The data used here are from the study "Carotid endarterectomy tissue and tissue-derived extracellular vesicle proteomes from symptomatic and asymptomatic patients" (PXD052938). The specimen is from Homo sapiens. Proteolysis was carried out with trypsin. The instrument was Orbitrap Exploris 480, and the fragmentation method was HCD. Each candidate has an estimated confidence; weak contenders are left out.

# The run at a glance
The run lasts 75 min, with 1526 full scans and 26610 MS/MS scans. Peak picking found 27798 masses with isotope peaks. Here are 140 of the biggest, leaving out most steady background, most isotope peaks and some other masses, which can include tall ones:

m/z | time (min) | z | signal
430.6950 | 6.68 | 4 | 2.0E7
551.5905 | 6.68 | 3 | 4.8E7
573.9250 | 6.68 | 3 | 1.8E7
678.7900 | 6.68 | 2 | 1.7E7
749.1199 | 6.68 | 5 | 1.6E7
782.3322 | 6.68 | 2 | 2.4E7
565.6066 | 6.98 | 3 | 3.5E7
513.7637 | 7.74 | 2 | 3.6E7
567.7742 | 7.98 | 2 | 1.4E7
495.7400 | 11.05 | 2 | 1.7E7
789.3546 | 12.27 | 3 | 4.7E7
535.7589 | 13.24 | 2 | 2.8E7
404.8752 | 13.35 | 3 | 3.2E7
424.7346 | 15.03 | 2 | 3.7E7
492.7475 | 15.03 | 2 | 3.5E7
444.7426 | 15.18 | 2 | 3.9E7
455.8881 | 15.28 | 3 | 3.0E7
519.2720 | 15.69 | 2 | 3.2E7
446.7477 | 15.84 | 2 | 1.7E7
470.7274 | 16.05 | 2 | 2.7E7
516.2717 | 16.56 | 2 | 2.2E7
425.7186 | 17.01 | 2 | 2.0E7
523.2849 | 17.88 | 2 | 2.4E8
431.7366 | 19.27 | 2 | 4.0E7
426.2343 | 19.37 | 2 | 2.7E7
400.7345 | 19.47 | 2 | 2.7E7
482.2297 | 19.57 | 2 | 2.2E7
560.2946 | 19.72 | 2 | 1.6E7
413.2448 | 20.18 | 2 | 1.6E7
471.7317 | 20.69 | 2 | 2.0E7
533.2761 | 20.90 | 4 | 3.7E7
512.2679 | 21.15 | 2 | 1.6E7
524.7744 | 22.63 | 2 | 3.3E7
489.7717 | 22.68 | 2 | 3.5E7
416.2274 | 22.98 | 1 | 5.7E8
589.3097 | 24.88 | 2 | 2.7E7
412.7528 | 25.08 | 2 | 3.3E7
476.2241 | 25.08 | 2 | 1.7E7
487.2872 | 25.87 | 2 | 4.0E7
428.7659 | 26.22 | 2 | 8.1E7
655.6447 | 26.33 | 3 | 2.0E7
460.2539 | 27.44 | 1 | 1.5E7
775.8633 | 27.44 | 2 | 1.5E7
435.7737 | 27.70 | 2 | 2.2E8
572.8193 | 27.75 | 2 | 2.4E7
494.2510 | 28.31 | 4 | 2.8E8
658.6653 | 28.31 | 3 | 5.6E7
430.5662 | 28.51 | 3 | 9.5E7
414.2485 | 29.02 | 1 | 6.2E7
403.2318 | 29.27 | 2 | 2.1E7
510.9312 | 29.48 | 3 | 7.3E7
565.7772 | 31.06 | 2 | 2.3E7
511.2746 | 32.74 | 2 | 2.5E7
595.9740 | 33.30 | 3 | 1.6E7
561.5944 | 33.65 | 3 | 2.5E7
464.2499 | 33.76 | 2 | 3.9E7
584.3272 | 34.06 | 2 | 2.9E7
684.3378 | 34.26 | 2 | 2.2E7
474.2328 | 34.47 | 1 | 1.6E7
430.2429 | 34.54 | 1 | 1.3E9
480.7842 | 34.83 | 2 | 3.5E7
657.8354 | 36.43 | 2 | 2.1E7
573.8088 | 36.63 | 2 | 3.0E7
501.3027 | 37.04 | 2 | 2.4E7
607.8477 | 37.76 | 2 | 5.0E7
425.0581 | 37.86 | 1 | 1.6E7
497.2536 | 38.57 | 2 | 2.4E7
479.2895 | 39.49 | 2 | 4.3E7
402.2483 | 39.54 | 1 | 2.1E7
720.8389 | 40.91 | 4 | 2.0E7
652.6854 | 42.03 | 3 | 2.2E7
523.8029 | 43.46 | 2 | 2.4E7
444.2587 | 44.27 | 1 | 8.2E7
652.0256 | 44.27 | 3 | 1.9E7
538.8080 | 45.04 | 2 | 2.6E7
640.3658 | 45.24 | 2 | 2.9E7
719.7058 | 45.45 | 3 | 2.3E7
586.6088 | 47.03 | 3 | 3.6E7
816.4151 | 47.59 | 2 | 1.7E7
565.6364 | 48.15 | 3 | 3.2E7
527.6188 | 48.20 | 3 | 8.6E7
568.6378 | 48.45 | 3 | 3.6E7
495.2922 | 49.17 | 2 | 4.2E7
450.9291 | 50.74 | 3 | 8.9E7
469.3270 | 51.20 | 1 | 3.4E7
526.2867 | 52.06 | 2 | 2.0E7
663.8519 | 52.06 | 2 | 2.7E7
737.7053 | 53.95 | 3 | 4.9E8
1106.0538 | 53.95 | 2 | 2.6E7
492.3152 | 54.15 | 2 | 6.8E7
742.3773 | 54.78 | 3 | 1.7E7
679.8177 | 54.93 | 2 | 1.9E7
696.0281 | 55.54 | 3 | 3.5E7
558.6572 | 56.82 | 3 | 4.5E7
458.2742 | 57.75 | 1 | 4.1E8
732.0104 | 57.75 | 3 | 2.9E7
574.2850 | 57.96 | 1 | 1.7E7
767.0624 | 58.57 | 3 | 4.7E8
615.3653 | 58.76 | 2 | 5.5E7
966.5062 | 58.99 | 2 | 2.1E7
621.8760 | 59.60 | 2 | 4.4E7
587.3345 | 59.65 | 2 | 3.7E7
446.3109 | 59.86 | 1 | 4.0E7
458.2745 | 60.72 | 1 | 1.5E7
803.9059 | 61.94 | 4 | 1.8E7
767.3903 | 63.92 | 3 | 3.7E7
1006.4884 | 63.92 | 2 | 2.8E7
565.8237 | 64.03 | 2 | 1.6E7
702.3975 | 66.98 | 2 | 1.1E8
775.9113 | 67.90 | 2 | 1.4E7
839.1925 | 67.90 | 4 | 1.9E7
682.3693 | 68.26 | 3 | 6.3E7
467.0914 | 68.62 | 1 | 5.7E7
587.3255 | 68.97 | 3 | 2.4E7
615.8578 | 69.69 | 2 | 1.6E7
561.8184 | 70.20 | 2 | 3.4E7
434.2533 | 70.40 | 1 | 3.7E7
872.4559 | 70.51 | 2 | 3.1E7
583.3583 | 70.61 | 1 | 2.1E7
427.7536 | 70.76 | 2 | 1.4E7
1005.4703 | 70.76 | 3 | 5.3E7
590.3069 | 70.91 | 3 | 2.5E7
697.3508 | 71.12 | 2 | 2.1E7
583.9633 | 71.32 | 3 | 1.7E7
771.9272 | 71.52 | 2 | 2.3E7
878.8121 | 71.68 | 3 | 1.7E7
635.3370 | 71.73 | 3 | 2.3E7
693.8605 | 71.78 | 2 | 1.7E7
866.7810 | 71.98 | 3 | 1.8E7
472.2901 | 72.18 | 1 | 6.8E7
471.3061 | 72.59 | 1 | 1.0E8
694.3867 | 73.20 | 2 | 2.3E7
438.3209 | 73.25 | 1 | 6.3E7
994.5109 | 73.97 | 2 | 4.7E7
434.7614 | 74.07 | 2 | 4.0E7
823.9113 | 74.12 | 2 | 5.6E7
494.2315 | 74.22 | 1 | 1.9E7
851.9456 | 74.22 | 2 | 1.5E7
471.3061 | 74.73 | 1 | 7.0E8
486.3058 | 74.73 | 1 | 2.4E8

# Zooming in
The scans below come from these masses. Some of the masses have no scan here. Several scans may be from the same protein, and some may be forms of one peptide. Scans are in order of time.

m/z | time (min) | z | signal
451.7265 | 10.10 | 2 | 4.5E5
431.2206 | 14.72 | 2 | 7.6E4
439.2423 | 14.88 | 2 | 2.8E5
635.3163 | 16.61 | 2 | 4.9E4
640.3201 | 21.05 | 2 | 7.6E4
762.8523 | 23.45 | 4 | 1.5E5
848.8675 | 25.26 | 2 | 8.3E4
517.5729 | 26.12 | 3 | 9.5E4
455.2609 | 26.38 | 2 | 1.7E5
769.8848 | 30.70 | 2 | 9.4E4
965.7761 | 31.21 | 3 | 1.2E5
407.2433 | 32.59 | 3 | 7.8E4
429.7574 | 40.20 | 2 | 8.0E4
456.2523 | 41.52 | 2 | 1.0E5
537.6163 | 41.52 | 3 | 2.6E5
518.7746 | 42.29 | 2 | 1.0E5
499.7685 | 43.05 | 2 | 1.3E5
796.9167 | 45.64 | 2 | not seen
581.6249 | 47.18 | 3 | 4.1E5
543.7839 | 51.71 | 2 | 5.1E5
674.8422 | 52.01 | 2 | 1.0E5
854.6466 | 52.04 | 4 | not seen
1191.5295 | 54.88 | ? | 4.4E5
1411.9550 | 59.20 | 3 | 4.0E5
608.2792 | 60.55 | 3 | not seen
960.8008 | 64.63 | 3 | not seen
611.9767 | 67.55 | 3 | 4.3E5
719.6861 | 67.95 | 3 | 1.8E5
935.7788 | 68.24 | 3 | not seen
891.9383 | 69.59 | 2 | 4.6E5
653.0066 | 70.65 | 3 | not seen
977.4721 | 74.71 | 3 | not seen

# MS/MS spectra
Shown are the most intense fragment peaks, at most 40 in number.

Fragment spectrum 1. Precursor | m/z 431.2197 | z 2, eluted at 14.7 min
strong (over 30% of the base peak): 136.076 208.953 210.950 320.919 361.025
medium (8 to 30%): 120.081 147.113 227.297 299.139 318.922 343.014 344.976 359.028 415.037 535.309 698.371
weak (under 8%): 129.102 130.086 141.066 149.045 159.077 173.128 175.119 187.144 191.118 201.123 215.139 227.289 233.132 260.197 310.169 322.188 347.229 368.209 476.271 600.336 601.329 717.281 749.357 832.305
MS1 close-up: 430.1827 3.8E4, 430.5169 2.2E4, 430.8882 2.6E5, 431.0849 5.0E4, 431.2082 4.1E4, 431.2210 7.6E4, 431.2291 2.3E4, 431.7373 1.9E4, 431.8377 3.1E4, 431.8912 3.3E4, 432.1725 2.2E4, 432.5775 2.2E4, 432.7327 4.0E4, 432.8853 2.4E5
Labelled peaks: 147.113 -> y1; 260.197 -> y2; 347.229 -> y3; 535.309 -> y5; 698.371 -> y6; 129.102 -> y1-H2O; 130.086 -> y1-NH3; 299.139 -> a2; 136.076 -> Y immonium
Peptide candidates:
1. YYSTSLK: 99%
Source protein: Immunoglobulin heavy variable 2-70 (IGHV2-70, P01814)

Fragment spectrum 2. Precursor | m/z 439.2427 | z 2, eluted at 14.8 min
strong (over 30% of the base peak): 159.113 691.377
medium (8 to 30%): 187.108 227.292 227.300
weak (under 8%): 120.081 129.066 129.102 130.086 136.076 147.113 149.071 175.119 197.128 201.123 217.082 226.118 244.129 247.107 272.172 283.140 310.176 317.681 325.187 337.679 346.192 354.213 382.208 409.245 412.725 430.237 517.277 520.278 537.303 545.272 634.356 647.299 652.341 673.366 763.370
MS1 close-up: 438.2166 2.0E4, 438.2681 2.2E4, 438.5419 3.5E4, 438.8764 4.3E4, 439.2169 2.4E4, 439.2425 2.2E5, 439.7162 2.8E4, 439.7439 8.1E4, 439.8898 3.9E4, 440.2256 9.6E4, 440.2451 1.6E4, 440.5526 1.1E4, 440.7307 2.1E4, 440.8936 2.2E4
Labelled peaks: 147.113 -> y1; 310.176 -> y2; 409.245 -> y3; 537.303 -> y4; 634.356 -> y5; 317.681 -> y5²⁺; 691.377 -> y6; 346.192 -> y6²⁺; 187.108 -> b2; 244.129 -> b3; 129.102 -> y1-H2O; 130.086 -> y1-NH3; 520.278 -> y4-NH3; 337.679 -> y6-NH3²⁺; 226.118 -> b3-H2O; 159.113 -> a2; 430.237 -> precursor-H2O²⁺; 283.140 -> int(GPQ); 325.187 -> int(PQV); 382.208 -> int(VGPQ); 136.076 -> Y immonium
Peptide candidates:
1. SVGPQVYK: 99%
Source protein: Delta-sarcoglycan (SGCD, Q92629)

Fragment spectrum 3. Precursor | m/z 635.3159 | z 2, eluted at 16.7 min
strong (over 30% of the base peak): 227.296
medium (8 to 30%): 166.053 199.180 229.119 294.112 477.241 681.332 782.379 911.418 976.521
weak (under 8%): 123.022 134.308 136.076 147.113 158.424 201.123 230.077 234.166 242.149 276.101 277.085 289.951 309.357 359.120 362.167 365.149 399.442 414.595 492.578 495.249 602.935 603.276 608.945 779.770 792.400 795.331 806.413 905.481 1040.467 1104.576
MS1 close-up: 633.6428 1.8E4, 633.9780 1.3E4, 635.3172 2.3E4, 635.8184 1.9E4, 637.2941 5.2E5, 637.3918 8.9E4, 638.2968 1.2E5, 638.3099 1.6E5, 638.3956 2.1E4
Labelled peaks: 166.053 -> y1; 294.112 -> y2; 365.149 -> y3; 806.413 -> b7; 905.481 -> b8; 976.521 -> b9; 1104.576 -> b10; 276.101 -> y2-H2O; 277.085 -> y2-NH3; 199.180 -> a2
Peptide candidates:
1. ILEAHQNVAQM[Oxidation]: 80%
Source protein: Fermitin family homolog 2 (FERMT2, Q96AC1) (or a close relative), if the peptide is right

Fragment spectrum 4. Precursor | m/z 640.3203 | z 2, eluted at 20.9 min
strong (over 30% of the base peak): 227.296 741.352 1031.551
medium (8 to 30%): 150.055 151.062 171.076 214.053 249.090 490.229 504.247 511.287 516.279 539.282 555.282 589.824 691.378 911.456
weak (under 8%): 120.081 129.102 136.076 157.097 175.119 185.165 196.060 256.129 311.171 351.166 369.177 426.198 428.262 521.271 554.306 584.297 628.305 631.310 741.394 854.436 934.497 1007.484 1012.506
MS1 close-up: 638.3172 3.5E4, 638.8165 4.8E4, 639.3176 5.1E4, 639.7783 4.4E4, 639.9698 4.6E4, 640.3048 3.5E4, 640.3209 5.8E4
Labelled peaks: 691.378 -> y6; 934.497 -> y9; 1031.551 -> y10; 516.279 -> y10²⁺; 249.090 -> b2; 129.102 -> y1-H2O; 426.198 -> b5-CH4SO; 631.310 -> precursor-H2O²⁺; 136.076 -> Y immonium
Peptide candidates:
1. TM[Oxidation]PGSVGPQVYK: 65%
Source protein: Delta-sarcoglycan (SGCD, Q92629), if the peptide is right

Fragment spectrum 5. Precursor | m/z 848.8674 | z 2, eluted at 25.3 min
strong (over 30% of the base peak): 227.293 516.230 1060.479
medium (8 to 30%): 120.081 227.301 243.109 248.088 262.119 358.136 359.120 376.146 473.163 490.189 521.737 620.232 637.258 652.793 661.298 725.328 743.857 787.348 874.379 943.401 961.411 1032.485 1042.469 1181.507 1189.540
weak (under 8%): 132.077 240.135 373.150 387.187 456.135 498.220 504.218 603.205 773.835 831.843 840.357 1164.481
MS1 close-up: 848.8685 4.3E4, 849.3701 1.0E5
Labelled peaks: 248.088 -> y2; 376.146 -> y3; 490.189 -> y4; 637.258 -> y5; 1181.507 -> y11; 387.187 -> b3; 516.230 -> b4; 787.348 -> b7; 874.379 -> b8; 961.411 -> b9; 1060.479 -> b10; 661.298 -> b12²⁺; 725.328 -> b13²⁺; 358.136 -> y3-H2O; 359.120 -> y3-NH3; 473.163 -> y4-NH3; 620.232 -> y5-NH3; 1164.481 -> y11-NH3; 240.135 -> b2-H2O; 498.220 -> b4-H2O; 943.401 -> b9-H2O; 1042.469 -> b10-H2O; 521.737 -> b10-H2O²⁺; 1189.540 -> b11-H2O; 773.835 -> b14-NH3²⁺; 1032.485 -> a10; 840.357 -> precursor-NH3²⁺; 243.109 -> int(NQ); 262.119 -> int(FN); 504.218 -> int(FNQN); 120.081 -> F immonium
Peptide candidates:
1. KEEEPSSSSVFNQND: 99%
Source protein: Amine oxidase [copper-containing] 3 (AOC3, Q16853)

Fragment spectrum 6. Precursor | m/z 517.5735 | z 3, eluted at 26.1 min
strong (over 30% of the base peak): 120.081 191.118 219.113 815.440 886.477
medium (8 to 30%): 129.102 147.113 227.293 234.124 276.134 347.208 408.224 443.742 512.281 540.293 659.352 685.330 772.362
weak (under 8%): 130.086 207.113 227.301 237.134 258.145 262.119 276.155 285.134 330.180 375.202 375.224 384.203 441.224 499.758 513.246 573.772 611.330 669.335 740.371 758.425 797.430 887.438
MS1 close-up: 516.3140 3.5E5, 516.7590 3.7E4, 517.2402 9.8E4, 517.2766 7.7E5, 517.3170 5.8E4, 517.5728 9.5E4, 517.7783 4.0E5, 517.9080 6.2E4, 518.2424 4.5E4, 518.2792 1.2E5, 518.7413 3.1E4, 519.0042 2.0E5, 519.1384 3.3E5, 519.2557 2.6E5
Labelled peaks: 147.113 -> y1; 276.155 -> y2; 573.772 -> b11²⁺; 129.102 -> y1-H2O; 130.086 -> y1-NH3; 258.145 -> y2-H2O
Peptide candidates:
1. ESPKTKSDESGEEK: 25%
2. GAFEGTHM[Oxidation]GPFVER: 10%
Different peptides fit this precursor.

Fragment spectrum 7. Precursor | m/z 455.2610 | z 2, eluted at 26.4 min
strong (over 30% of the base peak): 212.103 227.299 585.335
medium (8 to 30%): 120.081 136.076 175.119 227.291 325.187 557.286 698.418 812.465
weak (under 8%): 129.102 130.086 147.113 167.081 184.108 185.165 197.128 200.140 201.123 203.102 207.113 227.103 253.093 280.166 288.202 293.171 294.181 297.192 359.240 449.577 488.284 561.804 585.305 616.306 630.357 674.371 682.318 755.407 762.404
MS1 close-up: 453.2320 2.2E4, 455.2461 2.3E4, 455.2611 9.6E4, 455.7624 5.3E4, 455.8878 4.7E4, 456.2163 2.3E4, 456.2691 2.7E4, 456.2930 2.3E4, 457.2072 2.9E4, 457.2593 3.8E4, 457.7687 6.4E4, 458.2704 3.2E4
Labelled peaks: 175.119 -> y1; 288.202 -> y2; 359.240 -> y3; 488.284 -> y4; 585.335 -> y5; 293.171 -> y5²⁺; 698.418 -> y6; 812.465 -> y7; 212.103 -> b2; 325.187 -> b3; 184.108 -> a2; 297.192 -> a3; 227.103 -> int(PE)
Peptide candidates:
1. PNIPEAIR: 99%
Source protein: Erlin-2 (ERLIN2, O94905)

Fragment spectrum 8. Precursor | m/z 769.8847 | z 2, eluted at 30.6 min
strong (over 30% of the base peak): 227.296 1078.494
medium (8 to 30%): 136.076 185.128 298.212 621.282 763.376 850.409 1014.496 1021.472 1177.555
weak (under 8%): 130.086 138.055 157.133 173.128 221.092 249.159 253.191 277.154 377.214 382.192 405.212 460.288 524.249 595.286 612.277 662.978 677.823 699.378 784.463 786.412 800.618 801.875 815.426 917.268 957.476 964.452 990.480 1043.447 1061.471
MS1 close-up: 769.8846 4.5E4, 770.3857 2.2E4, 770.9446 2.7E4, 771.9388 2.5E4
Labelled peaks: 377.214 -> y3; 524.249 -> y4; 595.286 -> y5; 763.376 -> y7; 382.192 -> y7²⁺; 850.409 -> y8; 964.452 -> y9; 1021.472 -> y10; 1078.494 -> y11; 621.282 -> y12²⁺; 677.823 -> y13²⁺; 185.128 -> b2; 298.212 -> b3; 699.378 -> y7-CH4SO; 786.412 -> y8-CH4SO; 957.476 -> y10-CH4SO; 1014.496 -> y11-CH4SO; 1061.471 -> y11-NH3; 1177.555 -> y12-CH4SO; 612.277 -> y12-H2O²⁺; 157.133 -> a2; 221.092 -> int(YG); 249.159 -> int(IY-CO); 277.154 -> int(IY); 405.212 -> int(AIYG); 136.076 -> Y immonium
Peptide candidates:
1. LAIYGGNSPAAM[Oxidation]TTR: 99%
Source protein: Amine oxidase [copper-containing] 3 (AOC3, Q16853)

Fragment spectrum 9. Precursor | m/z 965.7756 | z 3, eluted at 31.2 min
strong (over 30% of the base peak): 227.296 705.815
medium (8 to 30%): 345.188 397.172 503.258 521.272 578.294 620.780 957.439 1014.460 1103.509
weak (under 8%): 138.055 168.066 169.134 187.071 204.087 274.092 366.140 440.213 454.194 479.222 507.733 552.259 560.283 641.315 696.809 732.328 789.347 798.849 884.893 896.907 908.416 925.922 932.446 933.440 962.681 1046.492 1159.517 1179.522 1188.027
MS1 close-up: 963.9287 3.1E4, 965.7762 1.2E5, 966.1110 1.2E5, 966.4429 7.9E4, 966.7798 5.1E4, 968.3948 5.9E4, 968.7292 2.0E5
Labelled peaks: 345.188 -> y3; 503.258 -> y5; 732.328 -> y7; 789.347 -> y8; 957.439 -> y10; 479.222 -> y10²⁺; 1014.460 -> y11; 507.733 -> y11²⁺; 620.780 -> y13²⁺; 705.815 -> y15²⁺; 798.849 -> y17²⁺; 896.907 -> y19²⁺; 1159.517 -> y25²⁺; 1188.027 -> y26²⁺; 521.272 -> b6; 578.294 -> b7; 932.446 -> b11; 1046.492 -> b12; 1103.509 -> b13; 696.809 -> y15-H2O²⁺; 1179.522 -> y26-NH3²⁺; 560.283 -> b7-H2O; 187.071 -> int(GE); 397.172 -> int(EP[Oxidation]GP); 454.194 -> int(P[Oxidation]GPEG)
Peptide candidates:
1. GPP[Oxidation]GPVGPP[Oxidation]GSNGPVGEP[Oxidation]GPEGPAGNDGTP[Oxidation]GR: 35%
Source protein: Collagen alpha-2(V) chain (COL5A2, P05997), if the peptide is right

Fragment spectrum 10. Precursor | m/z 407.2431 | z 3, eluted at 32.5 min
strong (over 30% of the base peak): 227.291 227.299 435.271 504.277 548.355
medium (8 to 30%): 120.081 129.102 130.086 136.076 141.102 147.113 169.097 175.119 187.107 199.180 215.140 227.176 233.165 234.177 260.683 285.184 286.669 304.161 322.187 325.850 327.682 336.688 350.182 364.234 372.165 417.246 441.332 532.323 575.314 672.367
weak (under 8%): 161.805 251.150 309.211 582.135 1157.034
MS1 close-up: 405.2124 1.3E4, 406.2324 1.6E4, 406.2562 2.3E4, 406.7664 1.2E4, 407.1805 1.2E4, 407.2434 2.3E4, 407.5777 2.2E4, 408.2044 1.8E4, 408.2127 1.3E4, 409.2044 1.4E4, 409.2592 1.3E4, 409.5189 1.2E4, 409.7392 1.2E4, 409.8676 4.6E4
Labelled peaks: 175.119 -> y1; 304.161 -> y2; 417.246 -> y3; 504.277 -> y4; 575.314 -> y5; 672.367 -> y6; 336.688 -> y6²⁺; 227.176 -> b2; 364.234 -> b3; 435.271 -> b4; 548.355 -> b5; 327.682 -> y6-H2O²⁺; 199.180 -> a2; 141.102 -> int(PA-CO); 169.097 -> int(PA); 251.150 -> int(IH); 322.187 -> int(IHA)
Peptide candidates:
1. LIHALPASLER: 99%
Source protein: fMet-Leu-Phe receptor (FPR1, P21462)

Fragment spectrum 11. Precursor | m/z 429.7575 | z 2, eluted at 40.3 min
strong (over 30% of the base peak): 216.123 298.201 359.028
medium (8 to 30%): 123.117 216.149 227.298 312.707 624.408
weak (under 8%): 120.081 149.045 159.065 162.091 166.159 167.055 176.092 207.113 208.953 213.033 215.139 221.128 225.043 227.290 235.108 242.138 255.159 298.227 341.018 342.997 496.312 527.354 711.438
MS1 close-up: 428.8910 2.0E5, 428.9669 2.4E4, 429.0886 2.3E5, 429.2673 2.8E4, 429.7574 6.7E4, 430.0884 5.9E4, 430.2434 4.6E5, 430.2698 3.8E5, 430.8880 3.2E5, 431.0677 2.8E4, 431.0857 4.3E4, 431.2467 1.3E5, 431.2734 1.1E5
Labelled peaks: 527.354 -> y5; 624.408 -> y6; 312.707 -> y6²⁺; 711.438 -> y7; 235.108 -> b2; 207.113 -> a2; 120.081 -> F immonium
Peptide candidates:
1. FSPPLLGK: 90%
Source protein: Cytochrome P450 4X1 (CYP4X1, Q8N118)

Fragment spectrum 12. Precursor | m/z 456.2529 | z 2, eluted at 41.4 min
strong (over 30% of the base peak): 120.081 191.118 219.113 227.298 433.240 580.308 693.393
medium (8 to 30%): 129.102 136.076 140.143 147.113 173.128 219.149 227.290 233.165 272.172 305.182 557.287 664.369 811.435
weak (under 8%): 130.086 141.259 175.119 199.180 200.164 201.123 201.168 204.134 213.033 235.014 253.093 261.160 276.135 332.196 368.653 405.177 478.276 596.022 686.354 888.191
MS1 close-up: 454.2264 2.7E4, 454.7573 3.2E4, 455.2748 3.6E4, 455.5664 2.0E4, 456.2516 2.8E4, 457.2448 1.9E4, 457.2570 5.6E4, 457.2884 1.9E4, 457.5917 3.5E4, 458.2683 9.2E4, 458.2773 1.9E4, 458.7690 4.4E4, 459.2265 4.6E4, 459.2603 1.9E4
Labelled peaks: 147.113 -> y1; 204.134 -> y2; 305.182 -> y3; 433.240 -> y5; 580.308 -> y6; 693.393 -> y7; 219.113 -> b2; 332.196 -> b3; 129.102 -> y1-H2O; 130.086 -> y1-NH3; 191.118 -> a2; 233.165 -> int(FL-CO); 261.160 -> int(FL); 276.135 -> int(FGA); 120.081 -> F immonium
Peptide candidates:
1. AFLFGATGK: 99%
Source protein: Amine oxidase [copper-containing] 3 (AOC3, Q16853)

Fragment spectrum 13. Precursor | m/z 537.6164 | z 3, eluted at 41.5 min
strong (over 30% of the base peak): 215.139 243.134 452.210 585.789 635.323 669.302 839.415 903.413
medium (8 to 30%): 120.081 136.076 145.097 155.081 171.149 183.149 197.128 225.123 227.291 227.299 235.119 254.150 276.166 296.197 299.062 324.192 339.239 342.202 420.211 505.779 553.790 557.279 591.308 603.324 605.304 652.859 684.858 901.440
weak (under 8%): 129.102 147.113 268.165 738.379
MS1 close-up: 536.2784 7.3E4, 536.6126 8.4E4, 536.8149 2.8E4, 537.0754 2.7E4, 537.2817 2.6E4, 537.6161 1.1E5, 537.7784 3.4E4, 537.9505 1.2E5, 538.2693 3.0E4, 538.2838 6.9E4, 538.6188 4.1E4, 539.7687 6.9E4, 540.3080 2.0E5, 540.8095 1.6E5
Labelled peaks: 669.302 -> y5; 903.413 -> y7; 452.210 -> y7²⁺; 557.279 -> y9²⁺; 585.789 -> y10²⁺; 635.323 -> y11²⁺; 684.858 -> y12²⁺; 243.134 -> b2; 342.202 -> b3; 605.304 -> y5-CH4SO; 839.415 -> y7-CH4SO; 420.211 -> y7-CH4SO²⁺; 553.790 -> y10-CH4SO²⁺; 603.324 -> y11-CH4SO²⁺; 652.859 -> y12-CH4SO²⁺; 225.123 -> b2-H2O; 324.192 -> b3-H2O; 215.139 -> a2; 155.081 -> int(GP); 235.119 -> int(PH); 254.150 -> int(VGP); 268.165 -> int(GPL); 136.076 -> Y immonium
Peptide candidates:
1. ELVVGPLPHPSYM[Oxidation]R: 80%
2. ELVVGPLPHP[Oxidation]SYMR: 10%
The peaks do not settle the modification site.
Source protein: Amine oxidase [copper-containing] 3 (AOC3, Q16853) (or a close relative)

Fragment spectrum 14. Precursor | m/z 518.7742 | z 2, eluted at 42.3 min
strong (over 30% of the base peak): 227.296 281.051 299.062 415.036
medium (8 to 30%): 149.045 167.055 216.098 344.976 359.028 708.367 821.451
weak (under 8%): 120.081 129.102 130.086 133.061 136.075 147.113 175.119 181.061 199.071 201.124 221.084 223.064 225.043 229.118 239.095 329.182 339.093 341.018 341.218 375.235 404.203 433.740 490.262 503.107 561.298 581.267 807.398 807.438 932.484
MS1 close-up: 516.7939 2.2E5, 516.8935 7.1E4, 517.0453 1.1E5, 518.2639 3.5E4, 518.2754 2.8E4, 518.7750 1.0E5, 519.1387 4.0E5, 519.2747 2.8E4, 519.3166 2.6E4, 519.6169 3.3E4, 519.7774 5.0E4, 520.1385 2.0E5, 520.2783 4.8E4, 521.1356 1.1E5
Labelled peaks: 175.119 -> y1; 375.235 -> y3; 490.262 -> y4; 561.298 -> y5; 708.367 -> y6; 821.451 -> y7; 216.098 -> b2; 329.182 -> b3; 932.484 -> y8-NH3; 199.071 -> b2-NH3; 120.081 -> F immonium
Peptide candidates:
1. SQLFADLSR: 99%
Source protein: Amine oxidase [copper-containing] 3 (AOC3, Q16853) (or a close relative)

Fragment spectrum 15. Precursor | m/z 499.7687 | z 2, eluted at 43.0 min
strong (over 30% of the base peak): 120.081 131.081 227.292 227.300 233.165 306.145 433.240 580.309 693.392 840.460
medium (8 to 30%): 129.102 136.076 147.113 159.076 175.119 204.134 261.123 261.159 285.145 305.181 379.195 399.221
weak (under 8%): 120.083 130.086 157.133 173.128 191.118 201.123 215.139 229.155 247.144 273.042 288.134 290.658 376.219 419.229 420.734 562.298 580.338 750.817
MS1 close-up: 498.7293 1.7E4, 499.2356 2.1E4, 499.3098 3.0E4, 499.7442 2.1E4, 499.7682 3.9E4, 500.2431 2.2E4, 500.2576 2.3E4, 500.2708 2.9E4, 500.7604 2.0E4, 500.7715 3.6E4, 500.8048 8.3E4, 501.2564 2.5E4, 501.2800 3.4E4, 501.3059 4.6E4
Compared with scan 12, the neutral mass is about 87.03 Da heavier. The peaks in common include that scan's y1, y2, y3, y5, y6 and y7. Moved by the same mass: scan 12's b2 to 306.145 (b3 here), b3 to 419.229 (b4 here).
Labelled peaks: 147.113 -> y1; 204.134 -> y2; 305.181 -> y3; 376.219 -> y4; 433.240 -> y5; 580.309 -> y6; 290.658 -> y6²⁺; 693.392 -> y7; 840.460 -> y8; 420.734 -> y8²⁺; 159.076 -> b2; 306.145 -> b3; 419.229 -> b4; 129.102 -> y1-H2O; 130.086 -> y1-NH3; 562.298 -> y6-H2O; 288.134 -> b3-H2O; 131.081 -> a2; 233.165 -> int(FL-CO); 261.159 -> int(FL); 120.081 -> F immonium
Peptide candidates:
1. SAFLFGATGK: 99%
Source protein: Amine oxidase [copper-containing] 3 (AOC3, Q16853)

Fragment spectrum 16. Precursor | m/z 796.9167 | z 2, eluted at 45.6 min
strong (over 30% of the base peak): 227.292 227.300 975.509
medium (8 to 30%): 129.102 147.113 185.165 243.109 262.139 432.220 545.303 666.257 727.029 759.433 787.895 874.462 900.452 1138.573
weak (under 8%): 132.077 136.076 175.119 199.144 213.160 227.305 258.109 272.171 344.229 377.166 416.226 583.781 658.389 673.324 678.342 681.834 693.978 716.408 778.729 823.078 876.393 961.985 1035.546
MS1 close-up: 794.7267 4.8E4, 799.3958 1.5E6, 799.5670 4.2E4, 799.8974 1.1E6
Labelled peaks: 175.119 -> y1; 432.220 -> y3; 545.303 -> y4; 658.389 -> y5; 759.433 -> y6; 874.462 -> y7; 975.509 -> y8; 1138.573 -> y9; 213.160 -> b2; 681.834 -> y11-H2O²⁺; 185.165 -> a2; 136.076 -> Y immonium
Peptide candidates:
1. VLNQYTDTIIQER: 99%
Source protein: Cytochrome P450 4X1 (CYP4X1, Q8N118)

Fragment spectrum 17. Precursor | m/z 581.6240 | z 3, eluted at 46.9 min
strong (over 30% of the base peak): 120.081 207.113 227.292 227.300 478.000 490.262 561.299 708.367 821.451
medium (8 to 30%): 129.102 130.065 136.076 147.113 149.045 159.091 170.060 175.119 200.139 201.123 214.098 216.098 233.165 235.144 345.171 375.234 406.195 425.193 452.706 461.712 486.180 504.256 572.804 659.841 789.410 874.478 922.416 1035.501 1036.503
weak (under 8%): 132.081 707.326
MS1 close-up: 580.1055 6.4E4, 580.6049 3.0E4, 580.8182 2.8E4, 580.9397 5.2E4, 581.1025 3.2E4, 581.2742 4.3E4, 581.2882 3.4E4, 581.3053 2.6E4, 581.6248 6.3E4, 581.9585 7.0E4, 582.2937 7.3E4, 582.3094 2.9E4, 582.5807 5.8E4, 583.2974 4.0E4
Relative to scan 14, this peptide measures about 706.32 Da heavier. The peaks in common include that scan's y1, y3, y4, y5, y6 and y7. Moved by the same mass: scan 14's b2 to 922.416 (b8 here), b3 to 1035.501 (b9 here).
Labelled peaks: 175.119 -> y1; 375.234 -> y3; 490.262 -> y4; 561.299 -> y5; 708.367 -> y6; 821.451 -> y7; 659.841 -> y12²⁺; 425.193 -> b3; 707.326 -> b6; 922.416 -> b8; 461.712 -> b8²⁺; 1035.501 -> b9; 452.706 -> b8-H2O²⁺; 201.123 -> int(LS); 216.098 -> int(QS); 120.081 -> F immonium; 159.091 -> W immonium; 1036.503 -> b9 13C
Peptide candidates:
1. WTHPGQSQLFADLSR: 99%
Source protein: Amine oxidase [copper-containing] 3 (AOC3, Q16853)

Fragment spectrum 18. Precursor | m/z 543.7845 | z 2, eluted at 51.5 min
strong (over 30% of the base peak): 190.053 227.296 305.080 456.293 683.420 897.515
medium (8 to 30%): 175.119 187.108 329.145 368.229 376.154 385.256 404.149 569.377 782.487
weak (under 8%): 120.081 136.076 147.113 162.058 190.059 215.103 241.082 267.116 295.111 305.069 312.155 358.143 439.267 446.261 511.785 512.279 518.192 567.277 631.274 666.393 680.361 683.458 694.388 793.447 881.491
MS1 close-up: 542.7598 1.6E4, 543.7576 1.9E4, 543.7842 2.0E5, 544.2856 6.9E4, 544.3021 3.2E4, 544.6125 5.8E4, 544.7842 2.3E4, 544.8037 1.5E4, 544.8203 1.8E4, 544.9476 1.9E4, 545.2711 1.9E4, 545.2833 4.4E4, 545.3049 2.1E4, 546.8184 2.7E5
Labelled peaks: 175.119 -> y1; 385.256 -> y3; 456.293 -> y4; 569.377 -> y5; 683.420 -> y6; 782.487 -> y7; 897.515 -> y8; 190.053 -> b1; 305.080 -> b2; 404.149 -> b3; 518.192 -> b4; 631.274 -> b5; 368.229 -> y3-NH3; 439.267 -> y4-NH3; 666.393 -> y6-NH3; 241.082 -> b2-CH4SO; 567.277 -> b5-CH4SO; 162.058 -> a1; 376.154 -> a3; 511.785 -> precursor-CH4SO²⁺; 187.108 -> int(DV-CO); 215.103 -> int(DV); 329.145 -> int(DVN)
Peptide candidates:
1. [Acetyl]-M[Oxidation]DVNIAPLR: 99%
Source protein: PRA1 family protein 3 (ARL6IP5, O75915)

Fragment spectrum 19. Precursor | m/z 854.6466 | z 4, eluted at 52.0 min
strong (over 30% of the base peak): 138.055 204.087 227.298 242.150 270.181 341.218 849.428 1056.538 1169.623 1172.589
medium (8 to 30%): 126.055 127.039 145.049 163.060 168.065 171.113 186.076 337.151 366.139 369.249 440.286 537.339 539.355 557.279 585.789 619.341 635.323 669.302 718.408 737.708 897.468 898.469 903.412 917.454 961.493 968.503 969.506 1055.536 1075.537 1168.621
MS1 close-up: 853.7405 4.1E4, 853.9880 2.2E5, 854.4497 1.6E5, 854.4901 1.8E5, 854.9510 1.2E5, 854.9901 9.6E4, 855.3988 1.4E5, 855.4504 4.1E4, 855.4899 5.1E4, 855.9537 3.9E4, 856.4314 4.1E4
Labelled peaks: none made
Peptide candidates: no peptide assigned

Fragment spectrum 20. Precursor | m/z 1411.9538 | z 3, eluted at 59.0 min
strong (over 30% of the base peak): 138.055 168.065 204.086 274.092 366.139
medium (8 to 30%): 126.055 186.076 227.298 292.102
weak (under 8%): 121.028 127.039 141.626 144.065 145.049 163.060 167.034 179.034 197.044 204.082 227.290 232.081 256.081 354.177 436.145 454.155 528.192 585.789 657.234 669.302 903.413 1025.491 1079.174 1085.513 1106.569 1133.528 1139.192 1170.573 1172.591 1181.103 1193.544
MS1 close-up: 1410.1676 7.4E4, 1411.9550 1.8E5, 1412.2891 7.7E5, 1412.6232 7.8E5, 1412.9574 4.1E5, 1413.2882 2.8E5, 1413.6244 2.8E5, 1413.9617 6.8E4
Labelled peaks: none made
Peptide candidates: no peptide assigned

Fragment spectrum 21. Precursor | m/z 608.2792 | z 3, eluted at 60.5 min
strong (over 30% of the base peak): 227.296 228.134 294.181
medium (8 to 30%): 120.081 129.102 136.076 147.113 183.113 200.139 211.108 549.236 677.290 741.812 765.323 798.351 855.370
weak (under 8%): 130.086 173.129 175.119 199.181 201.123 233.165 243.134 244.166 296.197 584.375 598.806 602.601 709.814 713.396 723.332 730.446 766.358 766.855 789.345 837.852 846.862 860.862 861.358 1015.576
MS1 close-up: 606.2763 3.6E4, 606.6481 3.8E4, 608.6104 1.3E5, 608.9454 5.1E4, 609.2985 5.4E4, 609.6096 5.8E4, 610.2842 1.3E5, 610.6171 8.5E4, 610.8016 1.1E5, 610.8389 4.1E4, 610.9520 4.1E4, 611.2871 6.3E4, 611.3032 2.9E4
Labelled peaks: 147.113 -> y1; 294.181 -> y2; 723.332 -> y7; 741.812 -> y13²⁺; 798.351 -> y14²⁺; 855.370 -> y15²⁺; 228.134 -> b2; 129.102 -> y1-H2O; 130.086 -> y1-NH3; 709.814 -> y13-CH4SO²⁺; 766.358 -> y14-CH4SO²⁺; 789.345 -> y14-H2O²⁺; 846.862 -> y15-NH3²⁺; 211.108 -> b2-NH3; 200.139 -> a2; 602.601 -> precursor-NH3³⁺; 120.081 -> F immonium; 136.076 -> Y immonium; 766.855 -> y14-CH4SO²⁺ 13C
Peptide candidates:
1. LNLEAINYM[Oxidation]AADGDFK and a sodium ion in place of a proton (+21.982 Da), position not fixed by the fragments: 40%
Source protein: Galectin-1 (LGALS1, P09382), if the peptide is right

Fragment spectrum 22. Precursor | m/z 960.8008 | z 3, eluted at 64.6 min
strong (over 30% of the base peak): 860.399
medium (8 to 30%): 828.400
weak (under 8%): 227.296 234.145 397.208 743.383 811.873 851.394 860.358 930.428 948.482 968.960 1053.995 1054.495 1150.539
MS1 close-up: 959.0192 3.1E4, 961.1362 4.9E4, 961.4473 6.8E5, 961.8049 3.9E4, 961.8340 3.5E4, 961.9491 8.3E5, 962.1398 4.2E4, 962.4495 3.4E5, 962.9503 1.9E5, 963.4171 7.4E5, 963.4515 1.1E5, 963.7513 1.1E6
Labelled peaks: 743.383 -> y7; 968.960 -> y20²⁺; 1053.995 -> y22²⁺; 1054.495 -> y22²⁺ 13C
Peptide candidates:
1. GFTGLQGLP[Oxidation]GP[Oxidation]P[Oxidation]GPNGEQGSAGIP[Oxidation]GPFGPR: 15%
2. GFTGLQGLP[Oxidation]GPP[Oxidation]GP[Oxidation]NGEQGSAGIP[Oxidation]GPFGPR: 15%
The peaks do not settle the modification site.
Source protein: Collagen alpha-2(V) chain (COL5A2, P05997), if the peptide is right

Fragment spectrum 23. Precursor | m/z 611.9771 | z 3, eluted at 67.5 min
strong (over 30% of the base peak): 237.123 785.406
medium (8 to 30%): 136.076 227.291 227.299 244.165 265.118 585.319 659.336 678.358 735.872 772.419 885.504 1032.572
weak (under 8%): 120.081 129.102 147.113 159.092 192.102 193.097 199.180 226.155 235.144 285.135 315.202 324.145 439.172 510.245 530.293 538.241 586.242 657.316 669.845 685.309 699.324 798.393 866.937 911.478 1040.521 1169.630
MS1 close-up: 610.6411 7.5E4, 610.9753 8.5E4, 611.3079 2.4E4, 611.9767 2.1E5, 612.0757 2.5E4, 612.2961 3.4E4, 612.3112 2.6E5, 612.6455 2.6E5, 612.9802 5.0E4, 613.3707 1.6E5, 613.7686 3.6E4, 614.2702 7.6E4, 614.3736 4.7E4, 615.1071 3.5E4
Labelled peaks: 147.113 -> y1; 244.165 -> y2; 315.202 -> y3; 530.293 -> y5; 659.336 -> y6; 772.419 -> y7; 885.504 -> y8; 1032.572 -> y9; 1169.630 -> y10; 585.319 -> y10²⁺; 678.358 -> y11²⁺; 735.872 -> y12²⁺; 785.406 -> y13²⁺; 866.937 -> y14²⁺; 265.118 -> b2; 129.102 -> y1-H2O; 226.155 -> y2-H2O; 669.845 -> y11-NH3²⁺; 237.123 -> a2; 285.135 -> int(HF); 324.145 -> int(WH); 439.172 -> int(DWH); 538.241 -> int(VDWH); 586.242 -> int(DWHF); 120.081 -> F immonium; 136.076 -> Y immonium; 159.092 -> W immonium
Peptide candidates:
1. TYVDWHFLLESQAPK: 99%
Source protein: Amine oxidase [copper-containing] 3 (AOC3, Q16853)

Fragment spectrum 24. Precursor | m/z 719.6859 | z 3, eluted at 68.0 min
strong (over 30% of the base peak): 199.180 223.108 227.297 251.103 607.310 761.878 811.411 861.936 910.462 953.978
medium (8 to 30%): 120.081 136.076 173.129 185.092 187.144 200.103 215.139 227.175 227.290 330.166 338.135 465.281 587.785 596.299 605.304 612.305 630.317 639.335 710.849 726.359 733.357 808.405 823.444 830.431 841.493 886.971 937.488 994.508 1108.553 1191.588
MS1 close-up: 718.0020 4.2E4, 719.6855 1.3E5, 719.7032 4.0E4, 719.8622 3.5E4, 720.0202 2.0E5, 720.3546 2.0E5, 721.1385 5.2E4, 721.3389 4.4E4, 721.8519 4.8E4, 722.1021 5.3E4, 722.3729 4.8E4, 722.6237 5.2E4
Labelled peaks: 733.357 -> y6; 612.305 -> y10²⁺; 726.359 -> y12²⁺; 761.878 -> y13²⁺; 811.411 -> y14²⁺; 861.936 -> y15²⁺; 910.462 -> y16²⁺; 607.310 -> y16³⁺; 953.978 -> y17²⁺; 251.103 -> b2; 338.135 -> b3; 223.108 -> a2; 185.092 -> int(SP); 136.076 -> Y immonium
Peptide candidates:
1. SYSPTVALDYVLDADTDRR: 90%
Source protein: Integrin alpha-7 (ITGA7, Q13683)

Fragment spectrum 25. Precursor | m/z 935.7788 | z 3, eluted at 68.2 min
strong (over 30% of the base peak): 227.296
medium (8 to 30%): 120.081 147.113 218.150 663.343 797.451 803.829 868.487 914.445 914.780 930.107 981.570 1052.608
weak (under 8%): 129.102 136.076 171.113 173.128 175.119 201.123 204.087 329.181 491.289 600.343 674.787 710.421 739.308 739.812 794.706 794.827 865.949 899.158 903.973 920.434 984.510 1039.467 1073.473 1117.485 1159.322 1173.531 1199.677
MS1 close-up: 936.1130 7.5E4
Labelled peaks: 147.113 -> y1; 218.150 -> y2; 710.421 -> y6; 797.451 -> y7; 868.487 -> y8; 981.570 -> y9; 491.289 -> y9²⁺; 1052.608 -> y10; 1199.677 -> y11; 600.343 -> y11²⁺; 201.123 -> b2; 674.787 -> b12²⁺; 739.308 -> b13²⁺; 803.829 -> b14²⁺; 1173.531 -> b21²⁺; 129.102 -> y1-H2O; 329.181 -> y3-H2O; 794.827 -> b14-H2O²⁺; 173.128 -> a2; 914.445 -> precursor-CH4SO³⁺; 930.107 -> precursor-NH3³⁺; 120.081 -> F immonium; 739.812 -> b13²⁺ 13C; 914.780 -> precursor-CH4SO³⁺ 13C
Peptide candidates:
1. LSDVDRDGM[Oxidation]LDDEEFALASHLIEAK: 99%
Source protein: EH domain-containing protein 2 (EHD2, Q9NZN4)

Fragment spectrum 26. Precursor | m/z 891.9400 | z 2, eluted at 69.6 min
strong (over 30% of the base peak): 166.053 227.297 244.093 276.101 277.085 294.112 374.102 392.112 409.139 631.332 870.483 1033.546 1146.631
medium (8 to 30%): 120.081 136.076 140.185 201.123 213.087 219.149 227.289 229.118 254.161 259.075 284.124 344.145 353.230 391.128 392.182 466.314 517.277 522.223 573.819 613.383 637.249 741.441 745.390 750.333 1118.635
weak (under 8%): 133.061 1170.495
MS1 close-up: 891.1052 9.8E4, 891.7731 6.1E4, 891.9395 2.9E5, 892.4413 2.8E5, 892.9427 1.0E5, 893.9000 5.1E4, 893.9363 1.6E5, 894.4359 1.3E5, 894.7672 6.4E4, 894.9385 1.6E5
Labelled peaks: 166.053 -> y1; 294.112 -> y2; 409.139 -> y3; 522.223 -> y4; 637.249 -> y5; 750.333 -> y6; 1170.495 -> y9; 254.161 -> b2; 353.230 -> b3; 466.314 -> b4; 613.383 -> b5; 741.441 -> b6; 870.483 -> b7; 1033.546 -> b8; 517.277 -> b8²⁺; 1146.631 -> b9; 573.819 -> b9²⁺; 631.332 -> b10²⁺; 745.390 -> b12²⁺; 276.101 -> y2-H2O; 277.085 -> y2-NH3; 391.128 -> y3-H2O; 392.112 -> y3-NH3; 1118.635 -> a9; 201.123 -> int(LD-CO); 229.118 -> int(LD); 244.093 -> int(DQ); 344.145 -> int(DID); 392.182 -> int(YLD); 120.081 -> F immonium; 136.076 -> Y immonium
Peptide candidates:
1. RPVLFQEYLDIDQM[Oxidation]: 99%
Source protein: Amine oxidase [copper-containing] 3 (AOC3, Q16853)

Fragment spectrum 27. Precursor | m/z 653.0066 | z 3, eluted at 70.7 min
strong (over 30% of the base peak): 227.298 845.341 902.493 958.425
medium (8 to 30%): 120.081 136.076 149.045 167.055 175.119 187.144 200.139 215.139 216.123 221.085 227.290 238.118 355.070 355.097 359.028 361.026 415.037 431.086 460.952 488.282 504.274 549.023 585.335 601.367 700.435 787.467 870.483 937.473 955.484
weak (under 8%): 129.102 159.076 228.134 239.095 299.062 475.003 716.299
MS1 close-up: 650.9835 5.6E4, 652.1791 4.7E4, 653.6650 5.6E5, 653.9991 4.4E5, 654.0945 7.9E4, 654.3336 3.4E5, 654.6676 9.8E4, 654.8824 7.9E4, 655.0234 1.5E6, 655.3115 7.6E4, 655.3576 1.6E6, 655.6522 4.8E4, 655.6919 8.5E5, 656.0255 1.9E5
Labelled peaks: none made
Peptide candidates: no reliable match
Several fragments fit a peptide of similar m/z: GHYTEGAELVDSVLDVVR, charge 3, m/z 653.66; its peaks: 175.119 -> y1; 488.282 -> y4; 601.367 -> y5; 700.435 -> y6; 716.299 -> b7; 787.467 -> y7; 845.341 -> b8; 902.493 -> y8; 958.425 -> b9

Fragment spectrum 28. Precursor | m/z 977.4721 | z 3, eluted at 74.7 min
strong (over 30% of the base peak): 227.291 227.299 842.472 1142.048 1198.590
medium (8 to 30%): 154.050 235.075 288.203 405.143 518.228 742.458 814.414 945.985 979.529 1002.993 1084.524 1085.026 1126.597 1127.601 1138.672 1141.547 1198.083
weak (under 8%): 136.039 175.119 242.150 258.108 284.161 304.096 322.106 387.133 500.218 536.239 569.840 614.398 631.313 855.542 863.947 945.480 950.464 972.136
Labelled peaks: 175.119 -> y1; 288.203 -> y2; 842.472 -> y8; 979.529 -> y9; 1126.597 -> y10; 814.414 -> y14²⁺; 863.947 -> y15²⁺; 945.480 -> y16²⁺; 1002.993 -> y17²⁺; 1084.524 -> y18²⁺; 1141.547 -> y19²⁺; 1198.083 -> y20²⁺; 235.075 -> b2; 322.106 -> b3; 536.239 -> b5; 258.108 -> b3-CH4SO; 304.096 -> b3-H2O; 405.143 -> b4-H2O; 518.228 -> b5-H2O; 631.313 -> b6-H2O; 242.150 -> int(GAI); 945.985 -> y16²⁺ 13C; 1085.026 -> y18²⁺ 13C; 1127.601 -> y10 13C
Peptide candidates:
1. SM[Oxidation]STLLNYDYVWDTVFHPSGAIEIR: 99%
Source protein: Amine oxidase [copper-containing] 3 (AOC3, Q16853)

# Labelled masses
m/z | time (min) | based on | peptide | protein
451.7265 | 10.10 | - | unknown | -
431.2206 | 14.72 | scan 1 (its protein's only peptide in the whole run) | YYSTSLK | IGHV2-70 (rests on one peptide)
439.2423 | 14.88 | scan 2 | SVGPQVYK | SGCD
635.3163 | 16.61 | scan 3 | ILEAHQNVAQM[Oxidation] (uncertain) | FERMT2 (or a close relative), if the peptide is right
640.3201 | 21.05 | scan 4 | TM[Oxidation]PGSVGPQVYK (uncertain) | SGCD, if the peptide is right
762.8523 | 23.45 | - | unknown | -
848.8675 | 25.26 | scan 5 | KEEEPSSSSVFNQND | AOC3
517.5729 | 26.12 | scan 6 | ESPKTKSDESGEEK (only a guess) | -
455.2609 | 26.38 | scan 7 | PNIPEAIR | ERLIN2
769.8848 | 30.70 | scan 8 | LAIYGGNSPAAM[Oxidation]TTR | AOC3
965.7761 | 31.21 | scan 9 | GPP[Oxidation]GPVGPP[Oxidation]GSNGPVGEP[Oxidation]GPEGPAGNDGTP[Oxidation]GR (only a guess) | COL5A2, if the peptide is right
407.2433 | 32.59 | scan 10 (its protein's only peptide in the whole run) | LIHALPASLER | FPR1 (rests on one peptide)
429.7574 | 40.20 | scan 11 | FSPPLLGK | CYP4X1
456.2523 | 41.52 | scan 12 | AFLFGATGK | AOC3
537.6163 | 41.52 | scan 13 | ELVVGPLPHPSYM[Oxidation]R (site uncertain) | AOC3 (or a close relative)
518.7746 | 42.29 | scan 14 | SQLFADLSR | AOC3 (or a close relative)
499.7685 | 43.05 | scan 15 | SAFLFGATGK | AOC3
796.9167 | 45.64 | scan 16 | VLNQYTDTIIQER | CYP4X1
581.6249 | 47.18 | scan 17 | WTHPGQSQLFADLSR | AOC3
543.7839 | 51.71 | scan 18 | [Acetyl]-M[Oxidation]DVNIAPLR | ARL6IP5
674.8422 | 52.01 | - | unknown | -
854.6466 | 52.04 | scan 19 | unknown | -
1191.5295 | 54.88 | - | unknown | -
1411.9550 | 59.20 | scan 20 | unknown | -
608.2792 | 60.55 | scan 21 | LNLEAINYM[Oxidation]AADGDFK plus a sodium ion in place of a proton (+21.982 Da), site not determined (only a guess) | LGALS1, if the peptide is right
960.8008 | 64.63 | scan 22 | GFTGLQGLP[Oxidation]GP[Oxidation]P[Oxidation]GPNGEQGSAGIP[Oxidation]GPFGPR (only a guess) | COL5A2, if the peptide is right
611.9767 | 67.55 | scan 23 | TYVDWHFLLESQAPK | AOC3
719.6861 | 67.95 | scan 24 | SYSPTVALDYVLDADTDRR | ITGA7
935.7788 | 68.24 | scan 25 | LSDVDRDGM[Oxidation]LDDEEFALASHLIEAK | EHD2
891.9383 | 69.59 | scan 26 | RPVLFQEYLDIDQM[Oxidation] | AOC3
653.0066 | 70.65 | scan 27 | unknown | -
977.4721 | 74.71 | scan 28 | SM[Oxidation]STLLNYDYVWDTVFHPSGAIEIR | AOC3

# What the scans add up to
- Scans 5, 8, 12, 13, 14, 15, 17, 23, 26 and 28: 10 peptides of Amine oxidase [copper-containing] 3 (AOC3, Q16853). These scans cover residues 51-65, 140-153, 169-182, 369-383, 409-423, 464-488, 497-506 and 638-652 of its 763 residues. 2 of the peptides could also come from a close relative.
- Scans 11 and 16: 2 peptides of Cytochrome P450 4X1 (CYP4X1, Q8N118). These scans cover residues 116-123 and 253-265 of its 509 residues.